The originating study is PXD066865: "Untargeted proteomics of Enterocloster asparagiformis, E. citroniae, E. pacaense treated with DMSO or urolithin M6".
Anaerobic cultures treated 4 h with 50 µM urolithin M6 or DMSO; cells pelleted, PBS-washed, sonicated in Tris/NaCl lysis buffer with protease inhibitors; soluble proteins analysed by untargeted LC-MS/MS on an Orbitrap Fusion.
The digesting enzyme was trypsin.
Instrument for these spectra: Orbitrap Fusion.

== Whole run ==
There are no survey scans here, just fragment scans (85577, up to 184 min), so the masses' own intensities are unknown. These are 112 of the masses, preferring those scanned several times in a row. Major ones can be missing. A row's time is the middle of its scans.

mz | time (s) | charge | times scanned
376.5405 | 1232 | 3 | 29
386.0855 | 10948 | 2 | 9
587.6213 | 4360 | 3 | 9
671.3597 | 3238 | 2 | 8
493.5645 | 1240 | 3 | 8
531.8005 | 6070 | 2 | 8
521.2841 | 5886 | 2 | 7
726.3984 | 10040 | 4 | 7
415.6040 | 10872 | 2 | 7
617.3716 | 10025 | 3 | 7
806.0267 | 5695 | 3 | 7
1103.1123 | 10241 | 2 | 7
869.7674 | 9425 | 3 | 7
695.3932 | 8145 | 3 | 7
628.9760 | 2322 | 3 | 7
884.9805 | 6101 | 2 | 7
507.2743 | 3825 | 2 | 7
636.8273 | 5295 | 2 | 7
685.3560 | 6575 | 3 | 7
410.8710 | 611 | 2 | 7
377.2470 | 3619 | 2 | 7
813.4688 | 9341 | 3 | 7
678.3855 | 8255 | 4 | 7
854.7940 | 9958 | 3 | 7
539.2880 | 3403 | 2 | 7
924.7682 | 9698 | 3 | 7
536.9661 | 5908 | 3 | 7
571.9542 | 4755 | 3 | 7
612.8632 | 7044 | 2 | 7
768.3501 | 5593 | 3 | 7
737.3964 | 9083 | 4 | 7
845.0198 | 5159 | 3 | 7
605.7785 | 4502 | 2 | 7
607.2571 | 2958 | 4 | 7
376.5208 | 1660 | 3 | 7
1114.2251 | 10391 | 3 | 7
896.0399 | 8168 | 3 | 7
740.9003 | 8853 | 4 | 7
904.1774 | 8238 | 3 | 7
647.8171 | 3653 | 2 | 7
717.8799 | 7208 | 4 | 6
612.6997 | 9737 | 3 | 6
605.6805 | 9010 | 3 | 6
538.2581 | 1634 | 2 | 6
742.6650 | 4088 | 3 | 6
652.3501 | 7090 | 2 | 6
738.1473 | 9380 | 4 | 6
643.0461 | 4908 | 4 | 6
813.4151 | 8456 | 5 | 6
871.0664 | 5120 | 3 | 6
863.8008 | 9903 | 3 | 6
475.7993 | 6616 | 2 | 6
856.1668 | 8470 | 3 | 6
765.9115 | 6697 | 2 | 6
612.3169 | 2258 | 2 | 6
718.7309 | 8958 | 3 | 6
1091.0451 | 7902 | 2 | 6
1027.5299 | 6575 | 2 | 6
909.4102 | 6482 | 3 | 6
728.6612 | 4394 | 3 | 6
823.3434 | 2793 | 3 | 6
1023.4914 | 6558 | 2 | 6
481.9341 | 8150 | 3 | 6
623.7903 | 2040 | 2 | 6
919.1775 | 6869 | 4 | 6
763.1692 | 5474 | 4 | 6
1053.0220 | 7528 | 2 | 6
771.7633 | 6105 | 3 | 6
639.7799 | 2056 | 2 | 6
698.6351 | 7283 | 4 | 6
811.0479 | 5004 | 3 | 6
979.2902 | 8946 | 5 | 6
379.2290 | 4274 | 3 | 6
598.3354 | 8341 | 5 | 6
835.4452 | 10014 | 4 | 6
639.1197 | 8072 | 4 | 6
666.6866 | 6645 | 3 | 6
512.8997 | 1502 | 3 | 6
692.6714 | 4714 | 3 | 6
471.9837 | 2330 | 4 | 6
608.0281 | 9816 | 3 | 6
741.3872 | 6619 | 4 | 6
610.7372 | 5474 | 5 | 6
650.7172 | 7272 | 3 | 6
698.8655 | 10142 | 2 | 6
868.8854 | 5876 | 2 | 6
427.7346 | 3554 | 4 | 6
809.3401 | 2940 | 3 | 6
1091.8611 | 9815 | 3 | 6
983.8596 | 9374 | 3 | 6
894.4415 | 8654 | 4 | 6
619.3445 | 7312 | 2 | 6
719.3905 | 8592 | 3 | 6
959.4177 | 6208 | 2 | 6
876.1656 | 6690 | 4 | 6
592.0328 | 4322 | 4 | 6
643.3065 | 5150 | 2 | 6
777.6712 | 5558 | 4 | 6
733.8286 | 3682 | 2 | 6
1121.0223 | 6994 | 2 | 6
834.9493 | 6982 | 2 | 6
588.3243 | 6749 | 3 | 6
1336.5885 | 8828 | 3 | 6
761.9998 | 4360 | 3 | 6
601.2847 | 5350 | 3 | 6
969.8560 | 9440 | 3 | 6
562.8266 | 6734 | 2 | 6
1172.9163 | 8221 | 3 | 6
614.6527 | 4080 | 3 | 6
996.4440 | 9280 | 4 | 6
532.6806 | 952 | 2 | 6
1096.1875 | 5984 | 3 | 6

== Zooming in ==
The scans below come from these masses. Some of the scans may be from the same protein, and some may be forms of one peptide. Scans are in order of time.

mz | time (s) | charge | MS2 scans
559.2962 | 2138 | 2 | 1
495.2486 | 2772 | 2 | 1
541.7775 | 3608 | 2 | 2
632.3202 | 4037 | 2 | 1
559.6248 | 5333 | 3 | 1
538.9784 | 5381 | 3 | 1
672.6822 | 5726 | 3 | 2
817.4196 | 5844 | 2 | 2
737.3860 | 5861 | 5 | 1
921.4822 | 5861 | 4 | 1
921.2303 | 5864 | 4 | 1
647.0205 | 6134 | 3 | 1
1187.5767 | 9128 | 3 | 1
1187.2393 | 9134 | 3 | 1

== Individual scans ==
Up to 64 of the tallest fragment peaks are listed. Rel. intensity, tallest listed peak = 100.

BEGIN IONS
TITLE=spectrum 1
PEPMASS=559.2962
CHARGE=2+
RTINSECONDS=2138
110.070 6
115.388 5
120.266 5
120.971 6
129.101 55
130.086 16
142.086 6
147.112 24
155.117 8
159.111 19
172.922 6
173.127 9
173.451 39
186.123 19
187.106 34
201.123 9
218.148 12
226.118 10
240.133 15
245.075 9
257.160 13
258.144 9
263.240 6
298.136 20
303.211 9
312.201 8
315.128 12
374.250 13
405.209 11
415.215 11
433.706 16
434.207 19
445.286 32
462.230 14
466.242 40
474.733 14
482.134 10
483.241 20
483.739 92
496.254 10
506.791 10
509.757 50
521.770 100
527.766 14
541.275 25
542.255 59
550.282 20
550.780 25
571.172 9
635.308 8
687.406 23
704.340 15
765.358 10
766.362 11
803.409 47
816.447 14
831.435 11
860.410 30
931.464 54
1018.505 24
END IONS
Fragment matches: y1-H2O (129.10), y1-NH3 (130.09), y1 (147.11), a2 (159.11), b2 (187.11), y2 (303.21), y3 (374.25), y4 (445.29), y8++ (466.24), y9++ (509.76), parent-H2O++ (550.28), parent-NH3++ (550.78), y6 (687.41), y7 (816.45), y8 (931.46), y9 (1018.51)
Leading candidate: VSDEELAARK, 0.99
From: Dihydroxy-acid dehydratase (ilvD, C0CZM5, [Clostridium] asparagiforme)

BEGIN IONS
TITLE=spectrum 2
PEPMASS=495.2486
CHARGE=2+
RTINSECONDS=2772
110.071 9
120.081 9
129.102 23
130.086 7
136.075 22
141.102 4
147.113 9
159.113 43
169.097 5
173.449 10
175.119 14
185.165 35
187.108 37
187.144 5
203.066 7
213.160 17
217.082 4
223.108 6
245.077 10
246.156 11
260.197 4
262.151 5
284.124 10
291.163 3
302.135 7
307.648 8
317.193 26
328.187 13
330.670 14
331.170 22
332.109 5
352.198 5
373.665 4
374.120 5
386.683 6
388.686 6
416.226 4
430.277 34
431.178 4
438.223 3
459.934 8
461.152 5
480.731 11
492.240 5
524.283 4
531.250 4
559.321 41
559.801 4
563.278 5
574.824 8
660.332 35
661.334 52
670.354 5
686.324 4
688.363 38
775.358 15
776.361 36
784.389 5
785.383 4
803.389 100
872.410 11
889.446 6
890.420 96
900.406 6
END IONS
Compared with scan 1, this peptide measures about 128.10 Da lighter. Shared peaks include scan 1's b2. Moved by the same mass: that scan's y2 to 175.12 (y1 here), y3 to 246.16 (y2 here), y4 to 317.19 (y3 here), y6 to 559.32 (y5 here), y7 to 688.36 (y6 here).
Fragment matches: a2 (159.11), b2-H2O (169.10), y1 (175.12), b2 (187.11), int SD (203.07), int DE-CO (217.08), int DE (245.08), y2 (246.16), b3-H2O (284.12), b3 (302.14), y3 (317.19), int SDE (332.11), int DEE (374.12), y4 (430.28), b4 (431.18), int SDEE (461.15), y5 (559.32), y6-H2O (670.35), y6 (688.36), y7-H2O (785.38), y7 (803.39), y8-H2O (872.41), y8 (890.42)
Leading candidate: VSDEELAAR, 0.99
From: Dihydroxy-acid dehydratase (ilvD, C0CZM5, [Clostridium] asparagiforme)

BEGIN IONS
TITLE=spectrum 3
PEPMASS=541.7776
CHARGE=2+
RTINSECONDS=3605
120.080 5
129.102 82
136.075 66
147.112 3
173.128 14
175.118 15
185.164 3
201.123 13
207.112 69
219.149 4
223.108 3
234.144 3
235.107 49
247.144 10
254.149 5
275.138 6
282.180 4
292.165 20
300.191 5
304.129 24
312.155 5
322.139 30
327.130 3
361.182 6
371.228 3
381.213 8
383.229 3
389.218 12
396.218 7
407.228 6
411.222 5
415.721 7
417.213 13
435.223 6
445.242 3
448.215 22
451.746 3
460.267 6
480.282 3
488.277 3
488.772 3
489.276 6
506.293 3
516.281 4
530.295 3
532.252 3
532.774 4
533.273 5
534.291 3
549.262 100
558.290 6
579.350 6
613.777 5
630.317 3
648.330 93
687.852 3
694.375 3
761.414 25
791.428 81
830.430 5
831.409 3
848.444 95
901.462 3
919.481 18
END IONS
Fragment matches: imm(Y) (136.08), int SL-CO (173.13), y1 (175.12), int SL (201.12), a2 (207.11), b2 (235.11), int SLV-H2O (282.18), int SLV (300.19), b3-H2O (304.13), b3 (322.14), y3 (361.18), int ASLV (371.23), y7++ (381.21), a4 (407.23), y8-H2O++ (415.72), b4-H2O (417.21), b4 (435.22), y4 (448.22), a5 (506.29), b5-H2O (516.28), parent-H2O++ (532.77), parent-H2O++ isotope (533.27), b5 (534.29), y5 (549.26), y6-H2O (630.32), y6 (648.33), y7 (761.41), y8-H2O (830.43), y8 (848.44), y9 (919.48)
Leading candidate: YASLVTSADR, 0.99
From: Dihydroxy-acid dehydratase (ilvD, C0CZM5, [Clostridium] asparagiforme)

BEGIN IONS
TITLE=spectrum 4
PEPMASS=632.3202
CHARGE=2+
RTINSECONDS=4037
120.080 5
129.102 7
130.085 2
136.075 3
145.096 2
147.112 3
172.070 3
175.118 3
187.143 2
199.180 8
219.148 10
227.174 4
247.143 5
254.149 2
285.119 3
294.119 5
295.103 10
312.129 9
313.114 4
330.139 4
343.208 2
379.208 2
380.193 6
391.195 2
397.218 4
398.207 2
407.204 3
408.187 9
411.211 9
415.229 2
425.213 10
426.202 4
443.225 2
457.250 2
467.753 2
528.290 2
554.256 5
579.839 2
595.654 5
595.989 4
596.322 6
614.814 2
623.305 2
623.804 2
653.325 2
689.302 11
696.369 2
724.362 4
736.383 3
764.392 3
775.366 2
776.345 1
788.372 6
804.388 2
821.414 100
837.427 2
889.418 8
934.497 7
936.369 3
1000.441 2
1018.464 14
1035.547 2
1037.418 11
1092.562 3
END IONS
Fragment matches: imm(Y) (136.08), b2 (172.07), y1 (175.12), b4-H2O (312.13), b4-NH3 (313.11), b4 (330.14), y3 (391.20), y7++ (411.21), a5 (415.23), b5-H2O (425.21), b5-NH3 (426.20), b5 (443.23), y8++ (467.75), y4 (554.26), parent-NH3++ (623.80), y5 (653.33), y6 (724.36), y7-NH3 (804.39), y7 (821.41), y8 (934.50), y9 (1035.55), y10 (1092.56)
Leading candidate: GNGTIPAVYSER, 0.99
From: Dihydroxy-acid dehydratase (ilvD, C0CZM5, [Clostridium] asparagiforme)

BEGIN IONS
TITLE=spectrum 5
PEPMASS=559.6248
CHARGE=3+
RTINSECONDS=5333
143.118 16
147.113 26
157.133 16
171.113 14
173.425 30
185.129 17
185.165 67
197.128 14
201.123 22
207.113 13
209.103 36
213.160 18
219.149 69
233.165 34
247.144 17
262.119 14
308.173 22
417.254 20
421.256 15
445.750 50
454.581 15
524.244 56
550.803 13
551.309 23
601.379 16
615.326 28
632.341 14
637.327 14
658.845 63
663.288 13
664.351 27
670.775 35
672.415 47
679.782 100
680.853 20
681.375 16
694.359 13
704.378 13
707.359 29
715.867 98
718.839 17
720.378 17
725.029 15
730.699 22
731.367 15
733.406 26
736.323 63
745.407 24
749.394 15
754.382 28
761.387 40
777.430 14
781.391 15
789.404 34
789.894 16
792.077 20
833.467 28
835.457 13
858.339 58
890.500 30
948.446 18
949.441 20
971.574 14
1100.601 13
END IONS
Fragment matches: a2 (219.15), b2 (247.14), y4 (417.25), y11++ (550.80), y6 (601.38), y12++ (615.33), y13++ (658.85), y7 (672.42), y14-NH3++ (707.36), y14++ (715.87), y15++ (789.40), y10 (971.57), y11 (1100.60)
Leading candidate: VFNSEEDAIAAIKGGR, 0.99
From: Dihydroxy-acid dehydratase (ilvD, C0CZM5, [Clostridium] asparagiforme)

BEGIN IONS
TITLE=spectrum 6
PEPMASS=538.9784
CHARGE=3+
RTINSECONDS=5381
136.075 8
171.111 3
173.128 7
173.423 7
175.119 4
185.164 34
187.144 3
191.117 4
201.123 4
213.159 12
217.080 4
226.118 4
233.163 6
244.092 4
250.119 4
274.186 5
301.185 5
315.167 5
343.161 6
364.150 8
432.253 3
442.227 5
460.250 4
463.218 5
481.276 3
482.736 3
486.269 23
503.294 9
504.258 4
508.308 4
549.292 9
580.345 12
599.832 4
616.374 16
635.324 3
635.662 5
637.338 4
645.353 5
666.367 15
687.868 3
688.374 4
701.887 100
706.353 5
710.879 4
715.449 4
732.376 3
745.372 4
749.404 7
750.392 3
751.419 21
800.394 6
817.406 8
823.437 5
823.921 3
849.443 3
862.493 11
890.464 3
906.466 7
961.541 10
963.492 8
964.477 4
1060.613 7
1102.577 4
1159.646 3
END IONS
Fragment matches: imm(Y) (136.08), int VA (171.11), a2 (185.16), b2 (213.16), int AGD (244.09), y3 (301.19), int VAGD (343.16), y8++ (481.28), y10++ (580.35), y12++ (666.37), y13++ (701.89), y14++ (751.42), y8 (961.54), y9 (1060.61)
Leading candidate: IVAGDVVVIRYEGPK, 0.99
From: Dihydroxy-acid dehydratase (ilvD, C0CZM5, [Clostridium] asparagiforme)
Probably co-isolated: SEFVIAVTGR/2 at m/z 539.80, with y1 (175.12), b2 (217.08), b3 (364.15), y4 (432.25), b4 (463.22), y5 (503.29), y6 (616.37), y7 (715.45)

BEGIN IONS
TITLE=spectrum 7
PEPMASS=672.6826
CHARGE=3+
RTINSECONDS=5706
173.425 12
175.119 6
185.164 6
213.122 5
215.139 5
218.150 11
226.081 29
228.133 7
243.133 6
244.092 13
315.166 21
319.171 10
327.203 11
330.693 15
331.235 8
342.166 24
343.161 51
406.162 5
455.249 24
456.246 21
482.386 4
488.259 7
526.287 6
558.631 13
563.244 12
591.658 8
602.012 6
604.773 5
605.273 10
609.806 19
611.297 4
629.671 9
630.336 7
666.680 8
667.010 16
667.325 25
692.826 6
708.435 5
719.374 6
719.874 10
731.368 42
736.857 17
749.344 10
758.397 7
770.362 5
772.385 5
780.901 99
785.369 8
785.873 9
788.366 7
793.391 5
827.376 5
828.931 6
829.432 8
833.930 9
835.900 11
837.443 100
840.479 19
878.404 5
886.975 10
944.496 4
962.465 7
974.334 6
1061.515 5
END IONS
Fragment matches: y1 (175.12), b3-H2O (226.08), b3 (244.09), a4 (315.17), b4 (343.16), parent-H2O+++ (666.68), parent-NH3+++ (667.01), y15-NH3++ (828.93), y15-NH3++ isotope (829.43), y15++ (837.44), y16++ (886.98), y17++ (944.50)
Leading candidate: AGDVVVIRYEGPK(ac)GGPGM(ox)R, 0.30 or other, 0.70
From: Dihydroxy-acid dehydratase (ilvD, C0CZM5, [Clostridium] asparagiforme), if the peptide is right

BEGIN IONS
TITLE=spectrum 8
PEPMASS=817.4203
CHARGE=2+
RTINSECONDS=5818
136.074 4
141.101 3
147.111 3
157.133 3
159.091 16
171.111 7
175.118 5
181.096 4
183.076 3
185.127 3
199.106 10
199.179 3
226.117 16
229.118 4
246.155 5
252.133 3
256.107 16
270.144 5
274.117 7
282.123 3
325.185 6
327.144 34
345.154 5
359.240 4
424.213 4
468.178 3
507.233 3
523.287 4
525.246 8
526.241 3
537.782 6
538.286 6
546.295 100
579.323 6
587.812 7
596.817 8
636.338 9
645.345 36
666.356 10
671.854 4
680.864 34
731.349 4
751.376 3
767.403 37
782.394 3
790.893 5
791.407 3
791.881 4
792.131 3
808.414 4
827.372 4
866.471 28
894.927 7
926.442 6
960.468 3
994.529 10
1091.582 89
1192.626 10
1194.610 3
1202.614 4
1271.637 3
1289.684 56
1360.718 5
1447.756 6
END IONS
Fragment matches: imm(Y) (136.07), int LA-CO (157.13), imm(W) (159.09), int PT-CO (171.11), y1 (175.12), int PT-H2O (181.10), int LA (185.13), int PT (199.11), int PQ (226.12), y2 (246.16), int APT-H2O (252.13), b2-H2O (256.11), int APT (270.14), b2 (274.12), int PQV (325.19), b3-H2O (327.14), b3 (345.15), y3 (359.24), int PTPQV (523.29), b5-H2O (525.25), y10-NH3++ (537.78), y10-NH3++ isotope (538.29), y10++ (546.30), y5 (579.32), y11-H2O++ (587.81), y11++ (596.82), y12-H2O++ (636.34), y12++ (645.35), y6 (666.36), y13-H2O++ (671.85), y13++ (680.86), y7 (767.40), parent-H2O++ (808.41), y8 (866.47), y9 (994.53), y10 (1091.58), y11 (1192.63), y12 (1289.68), y13 (1360.72), y14 (1447.76)
Leading candidate: WSAPTPQVTSGYLAR, 0.99
From: Dihydroxy-acid dehydratase (ilvD, C0CZM5, [Clostridium] asparagiforme)

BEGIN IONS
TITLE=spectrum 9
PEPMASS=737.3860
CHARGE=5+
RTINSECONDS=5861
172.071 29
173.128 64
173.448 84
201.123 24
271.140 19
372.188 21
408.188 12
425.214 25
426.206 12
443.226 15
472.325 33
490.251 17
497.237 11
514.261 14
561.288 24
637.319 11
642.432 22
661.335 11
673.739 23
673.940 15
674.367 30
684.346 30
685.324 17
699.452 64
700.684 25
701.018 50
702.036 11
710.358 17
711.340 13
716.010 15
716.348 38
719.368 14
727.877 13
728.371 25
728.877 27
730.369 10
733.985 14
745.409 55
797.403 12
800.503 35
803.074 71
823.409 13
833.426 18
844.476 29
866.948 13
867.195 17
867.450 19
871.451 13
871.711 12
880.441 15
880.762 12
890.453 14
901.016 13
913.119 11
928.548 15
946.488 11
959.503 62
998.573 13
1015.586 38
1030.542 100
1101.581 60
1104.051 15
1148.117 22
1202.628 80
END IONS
Fragment matches: a2 (173.13), b2 (201.12), b12+++ (425.21), y4 (472.33), b12++ (637.32), y6 (642.43), b13-H2O++ (685.32), y7 (699.45), y8 (800.50), b22+++ (803.07), y9 (928.55), y10-NH3 (998.57), y10 (1015.59), y21++ (1148.12)
Leading candidate: TVGENIKGC[+58.0055]ANKNPDVIRPVENPYSQTGGIAILR with an M+1 precursor, 0.85 or other, 0.15
From: Dihydroxy-acid dehydratase (ilvD, C0CZM5, [Clostridium] asparagiforme)

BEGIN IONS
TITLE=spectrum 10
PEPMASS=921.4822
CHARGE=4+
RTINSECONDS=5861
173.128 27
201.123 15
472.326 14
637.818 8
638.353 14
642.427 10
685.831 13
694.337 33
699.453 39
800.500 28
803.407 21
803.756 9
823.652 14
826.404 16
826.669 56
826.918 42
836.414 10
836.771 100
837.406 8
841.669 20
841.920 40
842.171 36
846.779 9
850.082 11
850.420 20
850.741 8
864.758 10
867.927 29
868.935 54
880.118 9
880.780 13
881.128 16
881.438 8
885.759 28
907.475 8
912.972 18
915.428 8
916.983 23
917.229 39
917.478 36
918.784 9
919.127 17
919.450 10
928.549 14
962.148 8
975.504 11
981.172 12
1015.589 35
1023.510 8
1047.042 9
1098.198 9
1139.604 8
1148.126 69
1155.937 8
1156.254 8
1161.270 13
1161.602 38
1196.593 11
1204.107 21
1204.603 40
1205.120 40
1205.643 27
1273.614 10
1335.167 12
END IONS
Fragment matches: a2 (173.13), b2 (201.12), y4 (472.33), y12++ (638.35), y6 (642.43), b13-NH3++ (685.83), b13++ (694.34), y7 (699.45), y8 (800.50), y22+++ (803.76), parent-NH3++++ (916.98), parent-NH3++++ isotope (917.23), parent-NH3++++ 2nd isotope (917.48), b25+++ (918.78), y9 (928.55), b18-H2O++ (975.50), y10 (1015.59), y21-NH3++ (1139.60), y21++ (1148.13), y32+++ (1161.27), y32+++ isotope (1161.60), b22++ (1204.11), b22++ isotope (1204.60), b12 (1273.61)
Leading candidate: TVGENIKGC[+58.0055]ANKNPDVIRPVENPYSQTGGIAILR with an M+1 precursor, 0.90
From: Dihydroxy-acid dehydratase (ilvD, C0CZM5, [Clostridium] asparagiforme)

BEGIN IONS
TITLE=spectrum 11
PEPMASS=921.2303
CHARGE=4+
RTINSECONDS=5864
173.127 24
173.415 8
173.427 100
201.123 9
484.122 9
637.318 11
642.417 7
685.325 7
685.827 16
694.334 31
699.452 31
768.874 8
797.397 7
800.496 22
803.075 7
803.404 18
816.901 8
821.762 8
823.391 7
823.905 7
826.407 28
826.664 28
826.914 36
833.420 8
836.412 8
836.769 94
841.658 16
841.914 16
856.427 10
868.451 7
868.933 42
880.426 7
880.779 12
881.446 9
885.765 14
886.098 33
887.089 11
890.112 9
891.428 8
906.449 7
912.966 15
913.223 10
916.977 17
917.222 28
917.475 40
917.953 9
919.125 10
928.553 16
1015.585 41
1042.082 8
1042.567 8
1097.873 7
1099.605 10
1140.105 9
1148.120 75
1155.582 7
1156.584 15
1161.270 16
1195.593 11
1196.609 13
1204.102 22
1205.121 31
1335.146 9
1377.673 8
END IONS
Fragment matches: a2 (173.13), b2 (201.12), b12++ (637.32), b13-H2O++ (685.33), b13-NH3++ (685.83), b13++ (694.33), y7 (699.45), y8 (800.50), b22+++ (803.08), b22+++ isotope (803.40), b17++ (906.45), parent-NH3++++ (916.98), parent-NH3++++ isotope (917.22), parent-NH3++++ 2nd isotope (917.48), y9 (928.55), y10 (1015.59), y19++ (1042.08), y20++ (1099.61), y21++ (1148.12), y32+++ (1161.27), b22-NH3++ (1195.59), b22++ (1204.10), b25++ (1377.67)
Leading candidate: TVGENIKGC[+58.0055]ANKNPDVIRPVENPYSQTGGIAILR, 0.90
From: Dihydroxy-acid dehydratase (ilvD, C0CZM5, [Clostridium] asparagiforme)

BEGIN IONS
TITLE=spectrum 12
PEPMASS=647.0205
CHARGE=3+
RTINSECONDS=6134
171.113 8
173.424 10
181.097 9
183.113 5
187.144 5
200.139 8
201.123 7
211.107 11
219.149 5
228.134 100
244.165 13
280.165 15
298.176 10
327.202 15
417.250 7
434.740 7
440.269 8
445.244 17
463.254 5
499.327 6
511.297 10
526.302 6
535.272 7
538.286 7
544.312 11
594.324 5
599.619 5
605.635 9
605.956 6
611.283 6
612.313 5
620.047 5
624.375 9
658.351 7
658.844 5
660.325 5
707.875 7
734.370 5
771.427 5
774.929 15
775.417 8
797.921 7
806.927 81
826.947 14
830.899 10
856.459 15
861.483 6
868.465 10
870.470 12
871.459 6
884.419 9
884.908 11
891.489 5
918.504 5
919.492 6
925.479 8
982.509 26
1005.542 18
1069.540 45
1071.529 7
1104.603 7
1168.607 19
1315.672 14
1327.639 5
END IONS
Fragment matches: int TV-H2O (183.11), a2 (200.14), int TV (201.12), b2-NH3 (211.11), b2 (228.13), int VPT-H2O (280.17), int VPT (298.18), b3 (327.20), y8++ (434.74), y4 (440.27), int PTVF (445.24), y9++ (463.25), y5 (511.30), y11++ (535.27), y16+++ (538.29), int PTVFV (544.31), b6 (624.38), y13++ (658.35), y14++ (707.88), b7 (771.43), y16-CH4SO++ (774.93), y16-H2O++ (797.92), y16++ (806.93), y17++ (856.46), y8 (868.47), y9 (925.48), y10 (982.51), y11-CH4SO (1005.54), y11 (1069.54), y12 (1168.61), b13 (1315.67)
Leading candidate: INVPTVFVSGGPM(ox)LAGHVK, 0.99
From: Dihydroxy-acid dehydratase (ilvD, C0CZM5, [Clostridium] asparagiforme)

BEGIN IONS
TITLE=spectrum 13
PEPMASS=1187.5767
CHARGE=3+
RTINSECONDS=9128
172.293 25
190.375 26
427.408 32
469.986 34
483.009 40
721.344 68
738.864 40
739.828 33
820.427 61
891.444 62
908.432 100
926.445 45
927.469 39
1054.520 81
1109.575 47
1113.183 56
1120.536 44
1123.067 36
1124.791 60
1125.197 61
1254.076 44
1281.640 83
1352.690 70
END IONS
Fragment matches: y6 (721.34), b14-H2O++ (738.86), y7 (820.43), y8 (891.44), b8 (908.43), b17++ (926.45), y9 (1054.52), y12 (1281.64), y13 (1352.69)
Leading candidate: TPNLC[+58.0055]HLAPAGPTYIEDLNEAGGIYAVMNEISK with an M+1 precursor, 0.90
From: Dihydroxy-acid dehydratase (ilvD, C0CZM5, [Clostridium] asparagiforme)

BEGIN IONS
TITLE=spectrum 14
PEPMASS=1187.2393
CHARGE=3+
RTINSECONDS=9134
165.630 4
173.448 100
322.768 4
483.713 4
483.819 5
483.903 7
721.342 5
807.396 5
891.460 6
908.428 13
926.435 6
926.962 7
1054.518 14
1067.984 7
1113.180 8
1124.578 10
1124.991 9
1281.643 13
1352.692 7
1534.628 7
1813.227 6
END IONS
Fragment matches: y6 (721.34), y8 (891.46), b8 (908.43), b17++ (926.44), y9 (1054.52), y12 (1281.64), y13 (1352.69)
Leading candidate: TPNLC[+58.0055]HLAPAGPTYIEDLNEAGGIYAVMNEISK, 0.60 or other, 0.40
From: Dihydroxy-acid dehydratase (ilvD, C0CZM5, [Clostridium] asparagiforme), if the peptide is right

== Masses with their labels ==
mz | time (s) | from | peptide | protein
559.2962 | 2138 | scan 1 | VSDEELAARK | ilvD
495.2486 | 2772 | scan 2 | VSDEELAAR | ilvD
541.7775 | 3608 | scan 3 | YASLVTSADR | ilvD
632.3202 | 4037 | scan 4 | GNGTIPAVYSER | ilvD
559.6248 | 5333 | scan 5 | VFNSEEDAIAAIKGGR | ilvD
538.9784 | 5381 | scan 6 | IVAGDVVVIRYEGPK | ilvD
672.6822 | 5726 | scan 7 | AGDVVVIRYEGPK(ac)GGPGM(ox)R (only a guess) | ilvD, if the peptide is right
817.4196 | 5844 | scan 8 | WSAPTPQVTSGYLAR | ilvD
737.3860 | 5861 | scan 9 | TVGENIKGC[+58.0055]ANKNPDVIRPVENPYSQTGGIAILR with an M+1 precursor | ilvD
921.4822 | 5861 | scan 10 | TVGENIKGC[+58.0055]ANKNPDVIRPVENPYSQTGGIAILR with an M+1 precursor | ilvD
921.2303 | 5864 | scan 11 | TVGENIKGC[+58.0055]ANKNPDVIRPVENPYSQTGGIAILR | ilvD
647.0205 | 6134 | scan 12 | INVPTVFVSGGPM(ox)LAGHVK | ilvD
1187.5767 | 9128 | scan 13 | TPNLC[+58.0055]HLAPAGPTYIEDLNEAGGIYAVMNEISK with an M+1 precursor | ilvD
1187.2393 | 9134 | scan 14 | TPNLC[+58.0055]HLAPAGPTYIEDLNEAGGIYAVMNEISK (uncertain) | ilvD, if the peptide is right

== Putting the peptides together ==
- Scans 1, 2, 3, 4, 5, 6, 8, 9, 10, 11, 12 and 13: 10 peptides of Dihydroxy-acid dehydratase (ilvD, C0CZM5, [Clostridium] asparagiforme). These scans cover residues 133-151, 213-224, 297-329, 344-377, 405-435, 511-520 and 523-547 of its 554 residues. Scans 7 and 14 may belong here too.